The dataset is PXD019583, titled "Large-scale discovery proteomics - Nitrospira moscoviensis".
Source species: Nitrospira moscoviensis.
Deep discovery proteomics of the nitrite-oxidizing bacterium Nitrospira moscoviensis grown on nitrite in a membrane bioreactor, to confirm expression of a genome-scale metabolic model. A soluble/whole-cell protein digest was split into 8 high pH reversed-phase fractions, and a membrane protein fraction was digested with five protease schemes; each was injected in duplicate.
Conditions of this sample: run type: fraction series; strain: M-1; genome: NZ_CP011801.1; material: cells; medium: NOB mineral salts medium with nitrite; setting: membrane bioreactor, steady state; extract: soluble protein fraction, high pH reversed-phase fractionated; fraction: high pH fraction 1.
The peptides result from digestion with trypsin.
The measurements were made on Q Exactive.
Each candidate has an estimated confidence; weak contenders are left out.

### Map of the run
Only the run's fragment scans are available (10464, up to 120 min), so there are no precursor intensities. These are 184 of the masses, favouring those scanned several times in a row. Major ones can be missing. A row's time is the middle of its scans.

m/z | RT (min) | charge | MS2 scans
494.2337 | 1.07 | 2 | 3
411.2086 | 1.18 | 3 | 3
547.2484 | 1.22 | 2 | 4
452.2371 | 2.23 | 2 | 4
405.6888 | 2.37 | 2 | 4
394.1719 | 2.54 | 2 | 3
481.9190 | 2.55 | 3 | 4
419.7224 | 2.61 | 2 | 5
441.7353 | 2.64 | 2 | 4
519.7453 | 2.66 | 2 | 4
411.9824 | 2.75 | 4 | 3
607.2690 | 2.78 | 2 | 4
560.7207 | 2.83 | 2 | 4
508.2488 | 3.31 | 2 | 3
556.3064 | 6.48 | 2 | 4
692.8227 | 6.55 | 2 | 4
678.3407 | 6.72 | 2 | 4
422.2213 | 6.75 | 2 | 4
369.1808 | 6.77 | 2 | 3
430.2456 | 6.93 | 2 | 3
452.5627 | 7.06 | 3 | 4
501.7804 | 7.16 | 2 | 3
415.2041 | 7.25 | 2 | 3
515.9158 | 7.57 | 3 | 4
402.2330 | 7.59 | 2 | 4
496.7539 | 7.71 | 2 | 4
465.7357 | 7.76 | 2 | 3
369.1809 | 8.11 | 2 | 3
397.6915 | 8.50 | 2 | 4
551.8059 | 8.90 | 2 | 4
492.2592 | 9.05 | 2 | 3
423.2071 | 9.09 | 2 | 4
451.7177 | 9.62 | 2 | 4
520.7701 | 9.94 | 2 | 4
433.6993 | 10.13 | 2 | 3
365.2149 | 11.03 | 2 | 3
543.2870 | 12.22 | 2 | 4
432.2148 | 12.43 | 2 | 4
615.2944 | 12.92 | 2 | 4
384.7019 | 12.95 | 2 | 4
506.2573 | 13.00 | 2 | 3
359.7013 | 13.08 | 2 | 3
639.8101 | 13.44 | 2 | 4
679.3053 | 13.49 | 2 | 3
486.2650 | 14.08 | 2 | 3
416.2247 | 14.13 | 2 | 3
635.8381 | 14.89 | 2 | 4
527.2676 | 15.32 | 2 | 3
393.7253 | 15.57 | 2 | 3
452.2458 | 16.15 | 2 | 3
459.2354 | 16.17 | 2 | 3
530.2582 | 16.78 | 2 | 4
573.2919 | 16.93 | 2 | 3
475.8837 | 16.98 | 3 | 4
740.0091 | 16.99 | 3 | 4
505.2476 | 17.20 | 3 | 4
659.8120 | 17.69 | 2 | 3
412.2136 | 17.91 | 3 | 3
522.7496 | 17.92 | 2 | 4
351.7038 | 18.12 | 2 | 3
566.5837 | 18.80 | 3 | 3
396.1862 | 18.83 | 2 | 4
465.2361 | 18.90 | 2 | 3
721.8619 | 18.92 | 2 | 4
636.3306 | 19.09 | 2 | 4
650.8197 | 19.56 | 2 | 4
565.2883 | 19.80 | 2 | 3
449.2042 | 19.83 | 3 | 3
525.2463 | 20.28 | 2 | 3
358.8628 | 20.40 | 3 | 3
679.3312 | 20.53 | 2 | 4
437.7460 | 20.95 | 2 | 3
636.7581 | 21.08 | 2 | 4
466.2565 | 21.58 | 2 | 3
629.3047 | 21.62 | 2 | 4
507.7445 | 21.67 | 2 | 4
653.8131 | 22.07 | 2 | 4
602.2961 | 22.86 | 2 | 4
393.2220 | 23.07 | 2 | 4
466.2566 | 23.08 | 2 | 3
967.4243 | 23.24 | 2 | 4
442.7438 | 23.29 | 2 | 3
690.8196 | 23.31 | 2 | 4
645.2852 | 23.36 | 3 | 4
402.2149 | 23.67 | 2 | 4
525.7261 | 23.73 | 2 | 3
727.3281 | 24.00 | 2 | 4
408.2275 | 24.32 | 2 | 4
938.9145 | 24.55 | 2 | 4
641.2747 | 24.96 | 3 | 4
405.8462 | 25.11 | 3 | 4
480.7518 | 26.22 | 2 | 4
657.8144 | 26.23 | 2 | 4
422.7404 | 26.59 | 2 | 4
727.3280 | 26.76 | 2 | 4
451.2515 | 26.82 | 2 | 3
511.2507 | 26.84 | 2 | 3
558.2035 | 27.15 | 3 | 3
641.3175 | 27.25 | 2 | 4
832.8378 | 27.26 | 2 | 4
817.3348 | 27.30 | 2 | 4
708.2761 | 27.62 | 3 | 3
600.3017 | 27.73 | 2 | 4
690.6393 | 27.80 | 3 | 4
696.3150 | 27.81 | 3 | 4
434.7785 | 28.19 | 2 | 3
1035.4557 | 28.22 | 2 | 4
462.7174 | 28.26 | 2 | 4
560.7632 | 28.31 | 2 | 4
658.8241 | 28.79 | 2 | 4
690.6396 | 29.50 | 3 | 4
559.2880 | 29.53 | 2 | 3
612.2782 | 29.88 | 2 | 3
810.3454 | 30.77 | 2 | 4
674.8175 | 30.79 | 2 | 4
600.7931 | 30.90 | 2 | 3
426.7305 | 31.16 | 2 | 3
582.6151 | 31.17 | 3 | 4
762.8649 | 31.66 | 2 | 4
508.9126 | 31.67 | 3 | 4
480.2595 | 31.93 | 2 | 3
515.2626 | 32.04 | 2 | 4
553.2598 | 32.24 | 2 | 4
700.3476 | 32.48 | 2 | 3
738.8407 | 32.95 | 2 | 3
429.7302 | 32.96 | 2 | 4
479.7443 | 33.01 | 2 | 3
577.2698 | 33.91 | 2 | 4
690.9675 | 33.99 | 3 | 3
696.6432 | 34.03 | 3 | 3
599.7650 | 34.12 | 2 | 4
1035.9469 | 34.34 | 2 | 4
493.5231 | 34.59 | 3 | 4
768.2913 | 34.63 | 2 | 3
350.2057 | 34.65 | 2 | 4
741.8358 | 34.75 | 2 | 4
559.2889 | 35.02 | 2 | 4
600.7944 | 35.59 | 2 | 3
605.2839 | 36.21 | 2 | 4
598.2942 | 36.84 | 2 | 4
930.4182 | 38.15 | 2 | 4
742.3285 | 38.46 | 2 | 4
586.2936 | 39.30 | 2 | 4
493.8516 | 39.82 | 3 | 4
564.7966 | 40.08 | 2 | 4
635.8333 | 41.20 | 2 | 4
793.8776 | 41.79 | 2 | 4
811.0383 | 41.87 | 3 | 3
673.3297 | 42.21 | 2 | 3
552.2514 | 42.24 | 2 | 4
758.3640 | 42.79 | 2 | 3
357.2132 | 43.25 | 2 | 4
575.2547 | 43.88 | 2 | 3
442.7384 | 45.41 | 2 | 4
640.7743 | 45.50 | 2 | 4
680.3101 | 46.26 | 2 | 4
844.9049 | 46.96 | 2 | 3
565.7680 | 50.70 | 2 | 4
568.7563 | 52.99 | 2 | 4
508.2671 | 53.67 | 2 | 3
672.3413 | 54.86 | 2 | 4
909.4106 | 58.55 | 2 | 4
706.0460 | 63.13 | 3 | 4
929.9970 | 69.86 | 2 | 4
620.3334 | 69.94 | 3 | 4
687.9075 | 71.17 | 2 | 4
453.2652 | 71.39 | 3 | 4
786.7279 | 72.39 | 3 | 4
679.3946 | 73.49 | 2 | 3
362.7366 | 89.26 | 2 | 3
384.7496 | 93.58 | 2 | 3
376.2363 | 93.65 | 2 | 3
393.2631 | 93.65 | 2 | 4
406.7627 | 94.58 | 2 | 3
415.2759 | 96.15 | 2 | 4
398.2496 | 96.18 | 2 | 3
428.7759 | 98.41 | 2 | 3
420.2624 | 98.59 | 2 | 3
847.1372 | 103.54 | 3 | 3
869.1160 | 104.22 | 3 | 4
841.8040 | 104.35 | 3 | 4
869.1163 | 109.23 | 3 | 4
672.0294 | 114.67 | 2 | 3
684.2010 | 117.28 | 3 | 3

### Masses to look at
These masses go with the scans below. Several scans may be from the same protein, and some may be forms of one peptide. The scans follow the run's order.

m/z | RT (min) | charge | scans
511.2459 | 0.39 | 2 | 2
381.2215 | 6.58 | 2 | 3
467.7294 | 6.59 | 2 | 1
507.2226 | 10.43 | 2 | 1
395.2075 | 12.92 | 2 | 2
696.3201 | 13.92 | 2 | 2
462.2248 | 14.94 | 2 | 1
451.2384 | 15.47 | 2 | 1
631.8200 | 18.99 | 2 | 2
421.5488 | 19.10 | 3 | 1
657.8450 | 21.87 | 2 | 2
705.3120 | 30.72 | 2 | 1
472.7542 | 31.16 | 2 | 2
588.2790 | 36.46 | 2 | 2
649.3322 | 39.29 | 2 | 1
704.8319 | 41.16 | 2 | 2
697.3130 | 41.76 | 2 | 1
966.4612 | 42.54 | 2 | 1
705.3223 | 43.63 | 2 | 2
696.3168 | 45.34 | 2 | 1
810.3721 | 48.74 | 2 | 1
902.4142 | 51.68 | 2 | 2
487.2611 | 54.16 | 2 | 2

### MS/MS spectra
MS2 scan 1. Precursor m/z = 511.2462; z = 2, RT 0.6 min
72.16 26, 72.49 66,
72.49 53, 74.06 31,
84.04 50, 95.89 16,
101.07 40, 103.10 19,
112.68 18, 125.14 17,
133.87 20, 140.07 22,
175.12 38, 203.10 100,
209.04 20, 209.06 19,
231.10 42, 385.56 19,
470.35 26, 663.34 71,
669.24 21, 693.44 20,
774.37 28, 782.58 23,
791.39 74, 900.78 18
Candidates:
  TEQSNTSVR (prob. 70%)
Protein: Maltokinase (NITMOv2_3869, A0A0K2GH40), if the peptide is right
Annotation:
* 74.06 = a1
* 84.04 = imm E-H2O
* 101.07 = imm Q
* 175.12 = y1
* 203.10 = a2
* 231.10 = b2
* 663.34 = y6
* 774.37 = y7-NH3
* 791.39 = y7

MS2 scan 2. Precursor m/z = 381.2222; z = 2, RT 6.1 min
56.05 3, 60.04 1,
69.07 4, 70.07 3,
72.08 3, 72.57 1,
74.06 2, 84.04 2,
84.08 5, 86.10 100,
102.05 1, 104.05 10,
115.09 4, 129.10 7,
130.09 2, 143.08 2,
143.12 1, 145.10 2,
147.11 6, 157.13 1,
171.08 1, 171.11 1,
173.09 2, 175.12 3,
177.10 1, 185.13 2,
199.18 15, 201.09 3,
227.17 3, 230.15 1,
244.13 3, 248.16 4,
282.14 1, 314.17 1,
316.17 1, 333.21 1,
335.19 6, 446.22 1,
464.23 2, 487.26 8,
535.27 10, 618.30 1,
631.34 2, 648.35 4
Candidates:
  ILAESTK (prob. 99%)
Protein: Biotin carboxyl carrier protein of acetyl-CoA carboxylase (accB, A0A0K2GC14)
Annotation:
* 60.04 = imm S
* 74.06 = imm T
* 84.04 = imm E-H2O
* 84.08 = imm K-NH3
* 86.10 = imm L/I
* 102.05 = imm E
* 129.10 = y1-H2O
* 130.09 = y1-NH3
* 147.11 = y1
* 157.13 = int(LA-CO)
* 173.09 = int(AE-CO)
* 185.13 = int(LA)
* 199.18 = a2
* 201.09 = int(AE)
* 227.17 = b2
* 230.15 = y2-H2O
* 248.16 = y2
* 314.17 = int(LAE)
* 335.19 = y3
* 446.22 = y4-H2O
* 464.23 = y4
* 535.27 = y5
* 648.35 = y6

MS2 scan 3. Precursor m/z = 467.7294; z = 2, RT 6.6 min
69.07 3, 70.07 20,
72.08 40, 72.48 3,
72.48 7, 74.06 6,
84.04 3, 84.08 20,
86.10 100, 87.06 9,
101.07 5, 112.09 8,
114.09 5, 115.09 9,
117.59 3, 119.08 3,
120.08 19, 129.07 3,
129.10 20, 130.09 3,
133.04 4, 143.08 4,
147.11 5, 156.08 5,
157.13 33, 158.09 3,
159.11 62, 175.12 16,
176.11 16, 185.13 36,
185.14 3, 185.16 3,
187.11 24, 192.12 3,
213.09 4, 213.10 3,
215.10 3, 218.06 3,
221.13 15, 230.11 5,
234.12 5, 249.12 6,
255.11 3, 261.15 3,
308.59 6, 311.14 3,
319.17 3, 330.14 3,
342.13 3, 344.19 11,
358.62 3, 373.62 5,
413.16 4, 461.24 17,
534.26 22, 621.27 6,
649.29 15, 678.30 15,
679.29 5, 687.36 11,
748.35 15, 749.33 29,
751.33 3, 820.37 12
Candidates:
  SVVDSQSGR (prob. 70%)
Protein: Maltokinase (NITMOv2_3869, A0A0K2GH40), if the peptide is right
Annotation:
* 72.08 = imm V
* 84.04 = imm Q-NH3
* 101.07 = imm Q
* 112.09 = imm R-NH3
* 158.09 = y1-NH3
* 159.11 = a2
* 175.12 = y1
* 187.11 = b2
* 319.17 = y3
* 534.26 = y5
* 649.29 = y6
* 748.35 = y7

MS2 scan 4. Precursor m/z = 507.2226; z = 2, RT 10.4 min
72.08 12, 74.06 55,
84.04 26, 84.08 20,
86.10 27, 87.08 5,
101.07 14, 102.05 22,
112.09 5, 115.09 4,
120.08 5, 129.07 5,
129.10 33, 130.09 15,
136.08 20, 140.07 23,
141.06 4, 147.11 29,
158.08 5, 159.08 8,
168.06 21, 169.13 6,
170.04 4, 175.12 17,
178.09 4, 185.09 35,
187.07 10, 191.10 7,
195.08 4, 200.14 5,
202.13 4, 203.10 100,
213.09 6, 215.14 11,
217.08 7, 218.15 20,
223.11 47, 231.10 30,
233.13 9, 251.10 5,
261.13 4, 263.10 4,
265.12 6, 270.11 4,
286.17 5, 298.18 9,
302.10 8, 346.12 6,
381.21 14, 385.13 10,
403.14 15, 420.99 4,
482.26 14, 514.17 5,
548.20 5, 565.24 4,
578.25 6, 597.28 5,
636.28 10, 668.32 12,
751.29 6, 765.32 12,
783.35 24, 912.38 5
Candidates:
  TEDADTYAK (prob. 99%)
Protein: MazG nucleotide pyrophosphohydrolase (NITMOv2_3338, A0A0K2GFK4)
Annotation:
* 74.06 = a1
* 84.04 = imm E-H2O
* 84.08 = imm K-NH3
* 102.05 = imm E
* 129.10 = y1-H2O
* 130.09 = y1-NH3
* 136.08 = imm Y
* 147.11 = y1
* 159.08 = int(DA-CO)
* 187.07 = int(DA)
* 200.14 = y2-H2O
* 203.10 = a2
* 213.09 = b2-H2O
* 217.08 = int(DT)
* 218.15 = y2
* 231.10 = b2
* 265.12 = int(TY)
* 302.10 = int(DAD)
* 346.12 = b3
* 381.21 = y3
* 403.14 = int(DADT)
* 482.26 = y4
* 514.17 = b5-H2O
* 597.28 = y5
* 668.32 = y6
* 783.35 = y7

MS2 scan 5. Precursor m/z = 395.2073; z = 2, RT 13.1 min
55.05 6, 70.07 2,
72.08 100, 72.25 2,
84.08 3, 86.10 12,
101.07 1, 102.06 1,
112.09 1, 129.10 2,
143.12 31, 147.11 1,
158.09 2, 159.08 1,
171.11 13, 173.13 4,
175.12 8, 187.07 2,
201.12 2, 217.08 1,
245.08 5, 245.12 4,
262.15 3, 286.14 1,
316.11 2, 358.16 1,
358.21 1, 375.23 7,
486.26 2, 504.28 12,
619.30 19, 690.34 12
Candidates:
  VADELSR (prob. 99%)
Protein: 6-phosphogluconate dehydrogenase (NITMOv2_4818, A0A0K2GJS0)
Annotation:
* 72.08 = imm V
* 86.10 = imm L/I
* 102.06 = imm E
* 112.09 = imm R-NH3
* 143.12 = a2
* 158.09 = y1-NH3
* 159.08 = int(AD-CO)
* 171.11 = b2
* 173.13 = int(LS-CO)
* 175.12 = y1
* 187.07 = int(AD)
* 201.12 = int(LS)
* 217.08 = int(DE-CO)
* 245.08 = int(DE)
* 245.12 = y2-NH3
* 262.15 = y2
* 286.14 = b3
* 316.11 = int(ADE)
* 358.16 = int(DEL)
* 358.21 = y3-NH3
* 375.23 = y3
* 486.26 = y4-H2O
* 504.28 = y4
* 619.30 = y5
* 690.34 = y6

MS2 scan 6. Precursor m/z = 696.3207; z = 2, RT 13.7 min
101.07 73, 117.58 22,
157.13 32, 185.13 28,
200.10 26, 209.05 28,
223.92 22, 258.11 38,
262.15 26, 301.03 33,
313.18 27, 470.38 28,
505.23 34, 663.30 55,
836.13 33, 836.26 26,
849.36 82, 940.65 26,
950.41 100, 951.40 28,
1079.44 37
Candidates:
  LAQETGESAENSR (prob. 99%)
Protein: DUF4142 domain-containing protein (NITMOv2_2817, A0A0K2GE46)
Annotation:
* 101.07 = imm Q
* 157.13 = a2
* 185.13 = b2
* 200.10 = int(AQ)
* 258.11 = int(QE)
* 262.15 = y2
* 313.18 = b3
* 505.23 = y4
* 663.30 = y6
* 849.36 = y8
* 950.41 = y9
* 1079.44 = y10

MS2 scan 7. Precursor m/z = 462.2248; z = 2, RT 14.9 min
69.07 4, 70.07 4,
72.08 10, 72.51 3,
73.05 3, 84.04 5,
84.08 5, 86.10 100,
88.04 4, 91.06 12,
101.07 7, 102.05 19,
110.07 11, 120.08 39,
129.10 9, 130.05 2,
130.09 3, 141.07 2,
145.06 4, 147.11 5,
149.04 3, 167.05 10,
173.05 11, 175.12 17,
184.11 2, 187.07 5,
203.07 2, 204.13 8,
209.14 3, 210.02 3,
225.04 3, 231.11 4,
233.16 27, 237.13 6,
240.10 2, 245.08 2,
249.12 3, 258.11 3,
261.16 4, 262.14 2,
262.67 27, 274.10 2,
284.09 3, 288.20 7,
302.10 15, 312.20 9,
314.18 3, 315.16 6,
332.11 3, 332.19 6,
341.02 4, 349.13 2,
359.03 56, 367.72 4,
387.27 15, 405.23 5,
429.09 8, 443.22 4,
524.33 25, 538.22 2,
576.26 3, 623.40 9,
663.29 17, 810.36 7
Candidates:
  IFSDEQGK (prob. 99%)
Protein: D-aminoacyl-tRNA deacylase (dtd, A0A0K2GJ88)
Annotation:
* 84.04 = imm E-H2O
* 84.08 = imm K-NH3
* 86.10 = imm L/I
* 88.04 = imm D
* 101.07 = imm Q
* 102.05 = imm E
* 120.08 = imm F
* 129.10 = y1-H2O
* 130.09 = y1-NH3
* 147.11 = y1
* 204.13 = y2
* 233.16 = a2
* 261.16 = b2
* 314.18 = y3-H2O
* 315.16 = y3-NH3
* 332.11 = int(SDE)
* 332.19 = y3
* 443.22 = y4-H2O
* 576.26 = y5
* 663.29 = y6
* 810.36 = y7
Apparently also in the isolation window: DGEVHVIR/2 at m/z 462.75, with b2 173.05, y1 175.12, y2 288.20, b3 302.10, y3 387.27, y4 524.33, b5 538.22, y5 623.40

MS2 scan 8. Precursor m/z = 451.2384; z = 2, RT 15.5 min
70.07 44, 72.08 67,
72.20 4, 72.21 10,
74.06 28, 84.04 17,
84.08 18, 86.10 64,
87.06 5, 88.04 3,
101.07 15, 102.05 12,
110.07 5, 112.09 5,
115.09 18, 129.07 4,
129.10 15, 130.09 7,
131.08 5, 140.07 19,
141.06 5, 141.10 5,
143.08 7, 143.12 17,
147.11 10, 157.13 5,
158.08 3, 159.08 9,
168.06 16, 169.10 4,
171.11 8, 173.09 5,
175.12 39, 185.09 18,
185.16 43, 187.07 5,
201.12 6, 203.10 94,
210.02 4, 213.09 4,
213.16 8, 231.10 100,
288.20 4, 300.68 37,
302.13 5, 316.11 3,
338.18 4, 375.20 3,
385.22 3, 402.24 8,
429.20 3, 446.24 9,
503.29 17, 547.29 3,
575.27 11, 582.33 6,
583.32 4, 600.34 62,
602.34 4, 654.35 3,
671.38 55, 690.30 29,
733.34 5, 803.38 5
Candidates:
  TEAPTNLR (prob. 99%)
Protein: Putative RNA polymerase sigma-E factor (Sigma-24) (NITMOv2_4588, A0A0K2GJ48)
Annotation:
* 70.07 = imm P
* 74.06 = a1
* 84.04 = imm E-H2O
* 86.10 = imm L/I
* 87.06 = imm N
* 102.05 = imm E
* 112.09 = imm R-NH3
* 141.10 = int(AP-CO)
* 169.10 = int(AP)
* 175.12 = y1
* 203.10 = a2
* 213.09 = b2-H2O
* 231.10 = b2
* 288.20 = y2
* 300.68 = y5²⁺
* 302.13 = b3
* 385.22 = y3-NH3
* 402.24 = y3
* 503.29 = y4
* 583.32 = y5-NH3
* 600.34 = y5
* 654.35 = y6-NH3
* 671.38 = y6

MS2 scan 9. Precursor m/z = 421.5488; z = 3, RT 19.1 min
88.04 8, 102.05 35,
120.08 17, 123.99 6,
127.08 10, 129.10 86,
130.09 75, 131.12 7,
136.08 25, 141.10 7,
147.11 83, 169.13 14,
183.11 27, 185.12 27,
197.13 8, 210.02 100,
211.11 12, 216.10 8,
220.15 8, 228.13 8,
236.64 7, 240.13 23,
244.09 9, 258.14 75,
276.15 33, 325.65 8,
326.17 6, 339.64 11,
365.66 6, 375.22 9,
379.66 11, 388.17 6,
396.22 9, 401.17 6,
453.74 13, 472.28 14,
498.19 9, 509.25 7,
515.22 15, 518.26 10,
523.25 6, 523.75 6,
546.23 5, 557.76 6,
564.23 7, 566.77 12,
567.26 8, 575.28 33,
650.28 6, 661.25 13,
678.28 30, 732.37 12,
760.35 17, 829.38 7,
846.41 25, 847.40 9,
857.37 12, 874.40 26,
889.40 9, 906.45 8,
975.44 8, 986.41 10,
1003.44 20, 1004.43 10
Candidates:
  LNEDRYPVEK (prob. 99%)
Protein: MazG nucleotide pyrophosphohydrolase (NITMOv2_3338, A0A0K2GFK4)
Annotation:
* 88.04 = imm D
* 102.05 = imm E
* 129.10 = y1-H2O
* 130.09 = y1-NH3
* 136.08 = imm Y
* 147.11 = y1
* 211.11 = b2-NH3
* 228.13 = b2
* 236.64 = y4²⁺
* 258.14 = y2-H2O
* 276.15 = y2
* 326.17 = int(PVE)
* 375.22 = y3
* 396.22 = y6²⁺
* 401.17 = int(EDR)
* 453.74 = y7²⁺
* 472.28 = y4
* 509.25 = y8-H2O²⁺
* 515.22 = int(NEDR)
* 518.26 = y8²⁺
* 566.77 = y9-NH3²⁺
* 575.28 = y9²⁺
* 906.45 = y7

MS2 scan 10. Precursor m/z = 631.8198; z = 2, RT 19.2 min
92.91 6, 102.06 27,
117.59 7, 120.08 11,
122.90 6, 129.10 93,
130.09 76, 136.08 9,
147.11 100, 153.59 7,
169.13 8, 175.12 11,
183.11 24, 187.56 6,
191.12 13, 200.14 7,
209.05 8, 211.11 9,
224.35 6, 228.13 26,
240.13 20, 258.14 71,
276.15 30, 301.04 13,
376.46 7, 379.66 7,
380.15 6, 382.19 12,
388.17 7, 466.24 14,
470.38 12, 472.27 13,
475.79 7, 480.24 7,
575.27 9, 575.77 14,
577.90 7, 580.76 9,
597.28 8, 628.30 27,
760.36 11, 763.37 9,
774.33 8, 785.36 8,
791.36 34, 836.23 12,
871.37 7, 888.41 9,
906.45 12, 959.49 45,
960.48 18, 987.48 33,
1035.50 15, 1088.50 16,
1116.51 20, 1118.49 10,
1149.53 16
The same neutral mass as scan 9, in a different charge state and at about the same time. Shared peaks include that scan's b2, y1, y2, y4, y7 and y9²⁺.
Candidates:
  LNEDRYPVEK (prob. 99%)
Protein: MazG nucleotide pyrophosphohydrolase (NITMOv2_3338, A0A0K2GFK4)
Annotation:
* 102.06 = imm E
* 129.10 = y1-H2O
* 130.09 = y1-NH3
* 136.08 = imm Y
* 147.11 = y1
* 200.14 = a2
* 211.11 = b2-NH3
* 228.13 = b2
* 258.14 = y2-H2O
* 276.15 = y2
* 472.27 = y4
* 575.27 = y9²⁺
* 628.30 = b5
* 763.37 = a6
* 774.33 = b6-NH3
* 791.36 = b6
* 871.37 = b7-NH3
* 888.41 = b7
* 906.45 = y7
* 959.49 = a8
* 987.48 = b8
* 1035.50 = y8
* 1116.51 = b9
* 1149.53 = y9

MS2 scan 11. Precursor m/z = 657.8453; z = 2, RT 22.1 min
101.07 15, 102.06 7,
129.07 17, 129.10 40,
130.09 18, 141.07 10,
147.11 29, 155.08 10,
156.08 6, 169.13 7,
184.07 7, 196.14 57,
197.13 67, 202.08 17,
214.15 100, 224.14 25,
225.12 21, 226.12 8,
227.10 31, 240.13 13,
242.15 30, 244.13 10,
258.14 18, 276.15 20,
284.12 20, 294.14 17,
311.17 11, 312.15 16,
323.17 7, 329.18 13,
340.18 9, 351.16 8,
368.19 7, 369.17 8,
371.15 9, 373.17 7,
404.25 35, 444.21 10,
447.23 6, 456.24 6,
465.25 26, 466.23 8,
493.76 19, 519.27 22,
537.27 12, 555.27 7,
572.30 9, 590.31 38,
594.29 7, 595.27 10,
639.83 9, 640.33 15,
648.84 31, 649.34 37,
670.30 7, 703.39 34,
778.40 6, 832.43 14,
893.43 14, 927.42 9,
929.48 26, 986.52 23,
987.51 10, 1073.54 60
Candidates:
  QLSGPELADKEK (prob. 99%)
Protein: Large ribosomal subunit protein uL29 (rpmC, A0A0K2GAK8)
Annotation:
* 101.07 = a1
* 102.06 = imm E
* 129.10 = y1-H2O
* 130.09 = y1-NH3
* 147.11 = y1
* 155.08 = int(GP)
* 214.15 = a2
* 224.14 = b2-H2O
* 225.12 = b2-NH3
* 227.10 = int(PE)
* 242.15 = b2
* 244.13 = int(DK)
* 258.14 = y2-H2O
* 276.15 = y2
* 284.12 = int(GPE)
* 311.17 = b3-H2O
* 312.15 = b3-NH3
* 329.18 = b3
* 340.18 = int(PEL)
* 368.19 = b4-H2O
* 369.17 = b4-NH3
* 371.15 = int(SGPE)
* 373.17 = int(DKE)
* 404.25 = y3
* 444.21 = int(ADKE)
* 456.24 = y8-H2O²⁺
* 465.25 = y8²⁺
* 466.23 = b5-NH3
* 493.76 = y9²⁺
* 519.27 = y4
* 537.27 = y10²⁺
* 572.30 = y5-H2O
* 590.31 = y5
* 594.29 = b6-H2O
* 595.27 = b6-NH3
* 648.84 = p-H2O²⁺
* 649.34 = p-NH3²⁺
* 703.39 = y6
* 778.40 = b8-H2O
* 832.43 = y7
* 893.43 = b9-H2O
* 929.48 = y8
* 986.52 = y9
* 1073.54 = y10

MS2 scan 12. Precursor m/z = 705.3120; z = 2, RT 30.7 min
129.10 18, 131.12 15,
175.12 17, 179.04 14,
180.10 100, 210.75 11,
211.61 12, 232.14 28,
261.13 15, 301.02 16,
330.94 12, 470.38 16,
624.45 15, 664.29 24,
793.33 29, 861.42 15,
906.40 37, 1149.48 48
Candidates:
  LM[Oxidation]NEIESETDGR (prob. 99%)
Protein: Biotin carboxyl carrier protein of acetyl-CoA carboxylase (accB, A0A0K2GC14)
Annotation:
* 175.12 = y1
* 232.14 = y2
* 261.13 = b2
* 664.29 = y6
* 793.33 = y7
* 906.40 = y8
* 1149.48 = y10

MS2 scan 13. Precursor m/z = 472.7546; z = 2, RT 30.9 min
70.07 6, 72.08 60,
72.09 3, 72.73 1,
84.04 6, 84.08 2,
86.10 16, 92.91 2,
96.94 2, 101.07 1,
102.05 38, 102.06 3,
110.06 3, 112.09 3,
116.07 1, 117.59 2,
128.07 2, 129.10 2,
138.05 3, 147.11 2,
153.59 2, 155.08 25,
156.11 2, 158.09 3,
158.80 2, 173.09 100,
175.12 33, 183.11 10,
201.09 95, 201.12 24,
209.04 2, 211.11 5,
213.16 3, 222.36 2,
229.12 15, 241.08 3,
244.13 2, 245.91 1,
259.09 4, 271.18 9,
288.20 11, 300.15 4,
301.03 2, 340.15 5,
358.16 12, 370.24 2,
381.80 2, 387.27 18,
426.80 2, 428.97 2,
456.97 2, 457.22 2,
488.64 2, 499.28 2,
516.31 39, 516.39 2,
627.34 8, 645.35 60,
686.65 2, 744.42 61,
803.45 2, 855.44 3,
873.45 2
Candidates:
  AEVEEVLR (prob. 99%)
Protein: MazG nucleotide pyrophosphohydrolase (NITMOv2_3338, A0A0K2GFK4)
Annotation:
* 72.08 = imm V
* 84.04 = imm E-H2O
* 86.10 = imm L/I
* 102.05 = imm E
* 112.09 = imm R-NH3
* 158.09 = y1-NH3
* 173.09 = a2
* 175.12 = y1
* 201.09 = b2
* 201.12 = int(EV-CO)
* 211.11 = int(EV-H2O)
* 213.16 = int(VL)
* 229.12 = int(EV)
* 241.08 = int(EE-H2O)
* 259.09 = int(EE)
* 271.18 = y2-NH3
* 288.20 = y2
* 300.15 = b3
* 340.15 = int(EVE-H2O)
* 358.16 = int(EVE)
* 370.24 = y3-NH3
* 387.27 = y3
* 457.22 = int(VEEV)
* 499.28 = y4-NH3
* 516.31 = y4
* 627.34 = y5-H2O
* 645.35 = y5
* 744.42 = y6

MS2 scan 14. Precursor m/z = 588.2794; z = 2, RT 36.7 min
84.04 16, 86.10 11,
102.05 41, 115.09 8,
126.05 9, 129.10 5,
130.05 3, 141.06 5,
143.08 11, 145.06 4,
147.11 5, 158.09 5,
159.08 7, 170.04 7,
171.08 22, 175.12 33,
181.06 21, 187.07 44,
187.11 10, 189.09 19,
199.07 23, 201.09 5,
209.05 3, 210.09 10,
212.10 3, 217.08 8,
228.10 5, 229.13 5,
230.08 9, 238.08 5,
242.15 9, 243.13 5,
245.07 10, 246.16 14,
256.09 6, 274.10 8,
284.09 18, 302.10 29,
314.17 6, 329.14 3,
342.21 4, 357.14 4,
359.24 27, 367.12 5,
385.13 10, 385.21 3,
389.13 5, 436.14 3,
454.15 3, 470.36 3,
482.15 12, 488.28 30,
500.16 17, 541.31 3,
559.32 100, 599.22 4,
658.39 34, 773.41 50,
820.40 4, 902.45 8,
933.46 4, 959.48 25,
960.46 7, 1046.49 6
Candidates:
  ESGEDVAELAR (prob. 99%)
Protein: Glutamine-dependent NAD(+) synthetase (nadE, A0A0K2G9R3)
Annotation:
* 84.04 = imm E-H2O
* 86.10 = imm L/I
* 102.05 = a1
* 145.06 = int(SG)
* 158.09 = y1-NH3
* 159.08 = int(GE-CO)
* 175.12 = y1
* 187.07 = int(GE)
* 189.09 = a2
* 199.07 = b2-H2O
* 201.09 = int(AE)
* 217.08 = b2
* 229.13 = y2-NH3
* 243.13 = int(EL)
* 245.07 = int(ED)
* 246.16 = y2
* 256.09 = b3-H2O
* 274.10 = b3
* 284.09 = int(GED-H2O)
* 302.10 = int(GED)
* 314.17 = int(AEL)
* 342.21 = y3-NH3
* 359.24 = y3
* 385.13 = b4-H2O
* 385.21 = int(AELA)
* 389.13 = int(SGED)
* 488.28 = y4
* 500.16 = b5-H2O
* 541.31 = y5-H2O
* 559.32 = y5
* 599.22 = b6-H2O
* 658.39 = y6
* 773.41 = y7
* 902.45 = y8
* 959.48 = y9

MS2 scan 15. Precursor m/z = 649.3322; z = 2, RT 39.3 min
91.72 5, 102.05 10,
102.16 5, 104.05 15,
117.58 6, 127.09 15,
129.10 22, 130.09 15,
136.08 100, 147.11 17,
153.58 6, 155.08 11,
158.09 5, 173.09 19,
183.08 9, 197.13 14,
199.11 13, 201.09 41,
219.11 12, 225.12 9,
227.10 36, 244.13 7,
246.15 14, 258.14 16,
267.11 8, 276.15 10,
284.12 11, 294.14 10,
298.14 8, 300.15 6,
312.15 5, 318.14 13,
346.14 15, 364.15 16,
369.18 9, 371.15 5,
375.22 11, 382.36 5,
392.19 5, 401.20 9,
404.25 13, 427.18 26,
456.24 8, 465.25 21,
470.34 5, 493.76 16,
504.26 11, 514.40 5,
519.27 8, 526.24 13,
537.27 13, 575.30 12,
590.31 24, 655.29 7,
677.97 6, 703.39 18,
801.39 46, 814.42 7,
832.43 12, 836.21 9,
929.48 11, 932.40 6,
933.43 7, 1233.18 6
Compared with scan 11, the neutral mass is about 17.03 Da lighter. Recurring here: scan 11's y4, y5, y6, y7, y8, y8²⁺, y9²⁺ and y10²⁺. Shifted by that mass: scan 11's b2 to 225.12, b3 to 312.15.
Candidates:
  [Gln->pyro-Glu]-QLSGPELADKEK (prob. 99%)
Protein: Large ribosomal subunit protein uL29 (rpmC, A0A0K2GAK8)
Annotation:
* 102.05 = imm E
* 129.10 = y1-H2O
* 130.09 = y1-NH3
* 147.11 = y1
* 197.13 = a2
* 225.12 = b2
* 258.14 = y2-H2O
* 276.15 = y2
* 284.12 = int(GPE)
* 294.14 = b3-H2O
* 300.15 = int(LAD)
* 312.15 = b3
* 369.18 = b4
* 371.15 = int(SGPE)
* 404.25 = y3
* 456.24 = y8-H2O²⁺
* 465.25 = y8²⁺
* 493.76 = y9²⁺
* 519.27 = y4
* 526.24 = int(PELAD)
* 537.27 = y10²⁺
* 590.31 = y5
* 703.39 = y6
* 814.42 = y7-H2O
* 832.43 = y7
* 929.48 = y8
Apparently also in the isolation window: EAYMPEAEVEK/2 at m/z 648.29, with b2 201.09, b3 364.15, y3 375.22, y4 504.26, y5 575.30, y7 801.39

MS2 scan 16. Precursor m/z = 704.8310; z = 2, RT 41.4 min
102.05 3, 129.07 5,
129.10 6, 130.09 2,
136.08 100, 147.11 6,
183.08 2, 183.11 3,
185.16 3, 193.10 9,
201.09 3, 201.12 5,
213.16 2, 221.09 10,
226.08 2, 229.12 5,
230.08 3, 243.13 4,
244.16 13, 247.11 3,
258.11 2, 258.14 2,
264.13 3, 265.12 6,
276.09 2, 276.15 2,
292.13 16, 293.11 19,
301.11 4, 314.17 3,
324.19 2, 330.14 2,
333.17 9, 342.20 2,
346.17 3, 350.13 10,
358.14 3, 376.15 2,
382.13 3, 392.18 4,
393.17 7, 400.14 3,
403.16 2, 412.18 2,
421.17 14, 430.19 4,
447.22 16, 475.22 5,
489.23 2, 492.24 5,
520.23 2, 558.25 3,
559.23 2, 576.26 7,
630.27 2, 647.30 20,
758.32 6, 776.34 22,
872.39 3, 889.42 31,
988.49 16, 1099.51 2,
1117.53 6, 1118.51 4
Candidates:
  AGYEVLEAENGEK (prob. 99%)
Protein: Putative Response regulator, CheY-like (NITMOv2_4091, A0A0K2GHP0)
Annotation:
* 102.05 = imm E
* 129.07 = b2
* 129.10 = y1-H2O
* 130.09 = y1-NH3
* 136.08 = imm Y
* 147.11 = y1
* 183.08 = int(EA-H2O)
* 185.16 = int(VL-CO)
* 193.10 = int(GY-CO)
* 201.09 = int(EA)
* 201.12 = int(EV-CO)
* 213.16 = int(VL)
* 221.09 = int(GY)
* 229.12 = int(EV)
* 243.13 = int(LE)
* 258.14 = y2-H2O
* 264.13 = a3
* 265.12 = int(YE-CO)
* 276.15 = y2
* 292.13 = b3
* 293.11 = int(YE)
* 301.11 = int(ENG)
* 314.17 = int(LEA)
* 324.19 = int(EVL-H2O)
* 333.17 = y3
* 342.20 = int(EVL)
* 350.13 = int(GYE)
* 392.18 = int(YEV)
* 393.17 = a4
* 403.16 = b4-H2O
* 421.17 = b4
* 430.19 = y4-NH3
* 447.22 = y4
* 492.24 = a5
* 520.23 = b5
* 558.25 = y5-H2O
* 559.23 = y5-NH3
* 576.26 = y5
* 630.27 = y6-NH3
* 647.30 = y6
* 758.32 = y7-H2O
* 776.34 = y7
* 872.39 = y8-NH3
* 889.42 = y8
* 988.49 = y9
* 1099.51 = y10-H2O
* 1117.53 = y10

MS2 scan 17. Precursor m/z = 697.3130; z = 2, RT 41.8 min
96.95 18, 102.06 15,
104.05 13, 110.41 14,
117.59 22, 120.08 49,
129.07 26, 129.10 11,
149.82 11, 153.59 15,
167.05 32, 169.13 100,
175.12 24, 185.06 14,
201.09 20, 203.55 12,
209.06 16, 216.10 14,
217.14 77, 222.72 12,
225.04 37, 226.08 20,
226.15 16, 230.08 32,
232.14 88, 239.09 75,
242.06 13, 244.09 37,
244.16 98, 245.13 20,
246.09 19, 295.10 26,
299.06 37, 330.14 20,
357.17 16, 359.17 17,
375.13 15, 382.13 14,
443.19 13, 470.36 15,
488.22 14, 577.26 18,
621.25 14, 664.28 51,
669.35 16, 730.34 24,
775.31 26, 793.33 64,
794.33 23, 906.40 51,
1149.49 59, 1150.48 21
Against scan 12, this peptide measures about 16.00 Da lighter. Shared peaks include that scan's y1, y2, y6, y7, y8 and y10. Moved by the same mass: that scan's b2 to 245.13.
Candidates:
  LMNEIESETDGR (prob. 99%)
Protein: Biotin carboxyl carrier protein of acetyl-CoA carboxylase (accB, A0A0K2GC14)
Annotation:
* 102.06 = imm E
* 104.05 = imm M
* 175.12 = y1
* 217.14 = a2
* 232.14 = y2
* 245.13 = b2
* 330.14 = y3-NH3
* 357.17 = int(NEI)
* 359.17 = b3
* 375.13 = int(MNE)
* 488.22 = b4
* 577.26 = y5
* 664.28 = y6
* 730.34 = b6
* 775.31 = y7-H2O
* 793.33 = y7
* 906.40 = y8
* 1149.49 = y10

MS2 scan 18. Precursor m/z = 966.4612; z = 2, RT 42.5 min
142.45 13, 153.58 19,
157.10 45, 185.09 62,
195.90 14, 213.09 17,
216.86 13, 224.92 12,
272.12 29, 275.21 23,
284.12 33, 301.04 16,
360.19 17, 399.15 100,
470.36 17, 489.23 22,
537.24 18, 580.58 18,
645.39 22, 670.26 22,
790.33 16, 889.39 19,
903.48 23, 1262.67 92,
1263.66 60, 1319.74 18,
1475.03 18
Candidates:
  SPSPDADPYVEEGDVVKK (prob. 90%)
Protein: Biotin carboxyl carrier protein of acetyl-CoA carboxylase (accB, A0A0K2GC14)
Annotation:
* 157.10 = a2
* 185.09 = b2
* 213.09 = int(PD)
* 272.12 = b3
* 275.21 = y2
* 284.12 = int(PDA)
* 360.19 = int(PYV)
* 399.15 = int(PDAD)
* 489.23 = int(PYVE)
* 537.24 = b6-H2O
* 645.39 = y6
* 670.26 = b7
* 903.48 = y8
* 1262.67 = y11

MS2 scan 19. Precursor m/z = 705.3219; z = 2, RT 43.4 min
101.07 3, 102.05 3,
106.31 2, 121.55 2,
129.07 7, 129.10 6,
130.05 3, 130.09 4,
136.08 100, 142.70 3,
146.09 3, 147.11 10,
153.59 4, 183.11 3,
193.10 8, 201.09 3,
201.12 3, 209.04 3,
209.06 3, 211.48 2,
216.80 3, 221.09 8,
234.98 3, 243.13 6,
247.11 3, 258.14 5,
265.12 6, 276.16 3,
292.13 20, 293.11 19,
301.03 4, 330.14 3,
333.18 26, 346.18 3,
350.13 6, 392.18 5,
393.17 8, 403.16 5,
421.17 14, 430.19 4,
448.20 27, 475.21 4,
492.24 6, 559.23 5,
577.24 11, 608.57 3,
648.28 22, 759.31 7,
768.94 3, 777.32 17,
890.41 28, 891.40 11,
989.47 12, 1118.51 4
Compared with scan 16, this peptide measures about 0.98 Da heavier. Shared peaks include scan 16's b2, b3, b4, y1, y2 and y3. Shifted by that mass: that scan's y4 to 448.20, y5 to 577.24, y6 to 648.28, y7 to 777.32, y8 to 890.41.
Candidates:
  AGYEVLEAEN[Deamidated]GEK (prob. 99%)
Protein: Putative Response regulator, CheY-like (NITMOv2_4091, A0A0K2GHP0)
Annotation:
* 101.07 = a2
* 102.05 = imm E
* 129.07 = b2
* 129.10 = y1-H2O
* 130.09 = y1-NH3
* 136.08 = imm Y
* 147.11 = y1
* 193.10 = int(GY-CO)
* 201.09 = int(EA)
* 221.09 = int(GY)
* 243.13 = int(LE)
* 258.14 = y2-H2O
* 265.12 = int(YE-CO)
* 276.16 = y2
* 292.13 = b3
* 293.11 = int(YE)
* 333.18 = y3
* 350.13 = int(GYE)
* 392.18 = int(YEV)
* 393.17 = a4
* 403.16 = b4-H2O
* 421.17 = b4
* 430.19 = y4-H2O
* 448.20 = y4
* 559.23 = y5-H2O
* 577.24 = y5
* 648.28 = y6
* 759.31 = y7-H2O
* 777.32 = y7
* 890.41 = y8
* 989.47 = y9
* 1118.51 = y10

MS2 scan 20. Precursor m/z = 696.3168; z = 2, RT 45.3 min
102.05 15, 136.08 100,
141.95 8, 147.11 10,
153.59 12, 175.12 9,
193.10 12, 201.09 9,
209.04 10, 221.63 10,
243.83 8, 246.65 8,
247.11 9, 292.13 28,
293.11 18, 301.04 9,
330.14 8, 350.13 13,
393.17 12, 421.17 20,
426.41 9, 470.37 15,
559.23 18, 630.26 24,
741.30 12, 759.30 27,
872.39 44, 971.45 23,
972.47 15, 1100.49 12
Relative to scan 16, this peptide measures about 17.03 Da lighter. The peaks in common include that scan's b3, b4 and y1. Moved by the same mass: that scan's y5 to 559.23, y6 to 630.26, y7 to 759.30, y8 to 872.39, y9 to 971.45.
Candidates:
  AGYEVLEAEN[Ammonia-loss]GEK (prob. 70%)
Protein: Putative Response regulator, CheY-like (NITMOv2_4091, A0A0K2GHP0), if the peptide is right
Annotation:
* 102.05 = imm E
* 136.08 = imm Y
* 147.11 = y1
* 292.13 = b3
* 293.11 = int(YE)
* 350.13 = int(GYE)
* 393.17 = a4
* 421.17 = b4
* 559.23 = y5
* 630.26 = y6
* 741.30 = y7-H2O
* 759.30 = y7
* 872.39 = y8
* 971.45 = y9
* 1100.49 = y10

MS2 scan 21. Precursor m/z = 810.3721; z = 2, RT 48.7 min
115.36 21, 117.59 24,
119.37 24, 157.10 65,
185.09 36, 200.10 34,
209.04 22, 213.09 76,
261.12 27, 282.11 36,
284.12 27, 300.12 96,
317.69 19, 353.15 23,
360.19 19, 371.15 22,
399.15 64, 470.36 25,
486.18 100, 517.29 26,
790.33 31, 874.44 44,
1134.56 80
Candidates:
  SPDADPYVEEGDVVK (prob. 90%)
Protein: Biotin carboxyl carrier protein of acetyl-CoA carboxylase (accB, A0A0K2GC14)
Annotation:
* 157.10 = a2
* 185.09 = b2
* 213.09 = int(PD)
* 261.12 = int(PY)
* 282.11 = b3-H2O
* 284.12 = int(PDA)
* 300.12 = b3
* 353.15 = b4-H2O
* 371.15 = b4
* 399.15 = int(PDAD)
* 486.18 = b5
* 517.29 = y5
* 874.44 = y8
* 1134.56 = y10

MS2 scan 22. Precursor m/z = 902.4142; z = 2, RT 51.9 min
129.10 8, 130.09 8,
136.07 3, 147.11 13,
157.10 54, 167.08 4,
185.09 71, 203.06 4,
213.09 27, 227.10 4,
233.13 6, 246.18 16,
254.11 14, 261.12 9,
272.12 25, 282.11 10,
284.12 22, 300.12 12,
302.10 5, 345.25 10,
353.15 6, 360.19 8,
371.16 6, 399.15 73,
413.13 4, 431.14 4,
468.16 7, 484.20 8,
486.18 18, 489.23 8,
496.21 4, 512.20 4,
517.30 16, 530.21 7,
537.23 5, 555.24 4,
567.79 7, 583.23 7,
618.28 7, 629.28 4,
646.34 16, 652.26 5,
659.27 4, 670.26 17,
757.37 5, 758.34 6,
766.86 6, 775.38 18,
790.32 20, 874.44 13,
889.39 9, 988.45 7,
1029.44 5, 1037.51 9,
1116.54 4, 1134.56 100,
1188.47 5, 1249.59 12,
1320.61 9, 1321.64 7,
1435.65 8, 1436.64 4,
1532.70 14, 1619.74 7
Compared with scan 18, the neutral mass is about 128.09 Da lighter. The peaks in common include scan 18's b2, b3 and b7. Shifted by that mass: that scan's y2 to 147.11 (y1 here), y6 to 517.30 (y5 here), y8 to 775.38 (y7 here), y11 to 1134.56 (y10 here).
Candidates:
  SPSPDADPYVEEGDVVK (prob. 99%)
Protein: Biotin carboxyl carrier protein of acetyl-CoA carboxylase (accB, A0A0K2GC14)
Annotation:
* 129.10 = y1-H2O
* 130.09 = y1-NH3
* 136.07 = imm Y
* 147.11 = y1
* 157.10 = a2
* 167.08 = b2-H2O
* 185.09 = b2
* 213.09 = int(PD)
* 233.13 = int(PY-CO)
* 246.18 = y2
* 254.11 = b3-H2O
* 261.12 = int(PY)
* 272.12 = b3
* 282.11 = int(SPD-H2O)
* 284.12 = int(PDA)
* 300.12 = int(SPD)
* 302.10 = int(DAD)
* 345.25 = y3
* 360.19 = int(PYV)
* 371.16 = int(SPDA)
* 399.15 = int(PDAD)
* 431.14 = int(EEGD)
* 484.20 = b5
* 489.23 = int(PYVE)
* 517.30 = y5
* 537.23 = b6-H2O
* 555.24 = b6
* 567.79 = y10²⁺
* 583.23 = int(PSPDAD)
* 618.28 = int(PYVEE)
* 646.34 = y6
* 652.26 = b7-H2O
* 659.27 = int(PDADPY)
* 670.26 = b7
* 757.37 = y7-H2O
* 758.34 = y14-NH3²⁺
* 766.86 = y14²⁺
* 775.38 = y7
* 874.44 = y8
* 1029.44 = b10
* 1037.51 = y9
* 1116.54 = y10-H2O
* 1134.56 = y10
* 1249.59 = y11
* 1320.61 = y12
* 1435.65 = y13
* 1532.70 = y14
* 1619.74 = y15

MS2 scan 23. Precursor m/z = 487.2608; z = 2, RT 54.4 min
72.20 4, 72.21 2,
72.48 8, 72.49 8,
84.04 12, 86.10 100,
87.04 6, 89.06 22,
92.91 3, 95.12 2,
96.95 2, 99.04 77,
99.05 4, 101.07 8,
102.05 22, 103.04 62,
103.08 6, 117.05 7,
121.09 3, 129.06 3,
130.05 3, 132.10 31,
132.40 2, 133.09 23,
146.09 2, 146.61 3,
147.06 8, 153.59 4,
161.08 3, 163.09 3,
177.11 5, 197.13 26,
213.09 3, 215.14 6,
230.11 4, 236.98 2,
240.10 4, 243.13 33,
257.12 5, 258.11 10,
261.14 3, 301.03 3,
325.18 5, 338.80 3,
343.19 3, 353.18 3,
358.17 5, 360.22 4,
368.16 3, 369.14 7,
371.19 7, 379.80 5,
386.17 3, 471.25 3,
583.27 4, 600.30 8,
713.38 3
Candidates:
  ITQQEIEI (prob. 90%)
Protein: protein-secreting ATPase (gspE, A0A0K2GD48)
Annotation:
* 84.04 = imm E-H2O
* 86.10 = imm L/I
* 101.07 = imm Q
* 102.05 = imm E
* 132.10 = y1
* 197.13 = b2-H2O
* 215.14 = b2
* 243.13 = y2-H2O
* 261.14 = y2
* 325.18 = b3-H2O
* 343.19 = b3
* 353.18 = int(QEI-H2O)
* 358.17 = int(TQQ)
* 368.16 = int(QQE-H2O)
* 371.19 = int(QEI)
* 386.17 = int(QQE)
* 471.25 = b4
* 583.27 = b5-NH3
* 600.30 = b5
* 713.38 = b6

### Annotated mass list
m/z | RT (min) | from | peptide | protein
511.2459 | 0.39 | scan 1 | TEQSNTSVR (uncertain) | Maltokinase (A0A0K2GH40), if the peptide is right
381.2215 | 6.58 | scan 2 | ILAESTK | accB
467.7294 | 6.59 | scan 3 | SVVDSQSGR (uncertain) | Maltokinase (A0A0K2GH40), if the peptide is right
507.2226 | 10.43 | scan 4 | TEDADTYAK | MazG nucleotide pyrophosphohydrolase (A0A0K2GFK4)
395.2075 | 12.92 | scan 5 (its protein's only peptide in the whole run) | VADELSR | 6-phosphogluconate dehydrogenase (A0A0K2GJS0) (rests on one peptide)
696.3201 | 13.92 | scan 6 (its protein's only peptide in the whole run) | LAQETGESAENSR | DUF4142 domain-containing protein (A0A0K2GE46) (rests on one peptide)
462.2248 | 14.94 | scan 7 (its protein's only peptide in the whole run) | IFSDEQGK | dtd (rests on one peptide)
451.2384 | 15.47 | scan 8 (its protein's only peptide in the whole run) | TEAPTNLR | Putative RNA polymerase sigma-E factor (Sigma-24) (A0A0K2GJ48) (rests on one peptide)
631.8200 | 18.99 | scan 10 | LNEDRYPVEK | MazG nucleotide pyrophosphohydrolase (A0A0K2GFK4)
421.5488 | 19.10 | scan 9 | LNEDRYPVEK | MazG nucleotide pyrophosphohydrolase (A0A0K2GFK4)
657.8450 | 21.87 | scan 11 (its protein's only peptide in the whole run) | QLSGPELADKEK | rpmC (rests on one peptide)
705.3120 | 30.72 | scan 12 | LM[Oxidation]NEIESETDGR | accB
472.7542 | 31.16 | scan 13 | AEVEEVLR | MazG nucleotide pyrophosphohydrolase (A0A0K2GFK4)
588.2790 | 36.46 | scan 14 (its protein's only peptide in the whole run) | ESGEDVAELAR | nadE (rests on one peptide)
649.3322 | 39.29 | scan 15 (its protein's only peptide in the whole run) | [Gln->pyro-Glu]-QLSGPELADKEK | rpmC (rests on one peptide)
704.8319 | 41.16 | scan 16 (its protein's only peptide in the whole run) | AGYEVLEAENGEK | Putative Response regulator, CheY-like (A0A0K2GHP0) (rests on one peptide)
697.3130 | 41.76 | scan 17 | LMNEIESETDGR | accB
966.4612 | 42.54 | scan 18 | SPSPDADPYVEEGDVVKK | accB
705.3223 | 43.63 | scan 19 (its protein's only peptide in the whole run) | AGYEVLEAEN[Deamidated]GEK | Putative Response regulator, CheY-like (A0A0K2GHP0) (rests on one peptide)
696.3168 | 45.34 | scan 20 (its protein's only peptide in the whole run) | AGYEVLEAEN[Ammonia-loss]GEK (uncertain) | Putative Response regulator, CheY-like (A0A0K2GHP0), if the peptide is right (rests on one peptide)
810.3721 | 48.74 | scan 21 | SPDADPYVEEGDVVK | accB
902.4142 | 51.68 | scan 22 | SPSPDADPYVEEGDVVK | accB
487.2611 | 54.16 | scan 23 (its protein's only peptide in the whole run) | ITQQEIEI | gspE (rests on one peptide)

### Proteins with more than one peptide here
- Scans 2, 12, 17, 18, 21 and 22: 5 peptides of Biotin carboxyl carrier protein of acetyl-CoA carboxylase (accB, A0A0K2GC14). These scans cover residues 122-139, 151-162 and 166-172 of its 189 residues.
- Scans 4, 9, 10 and 13: 3 peptides of MazG nucleotide pyrophosphohydrolase (NITMOv2_3338, A0A0K2GFK4). These scans cover residues 2-9, 49-57 and 97-106 of its 115 residues.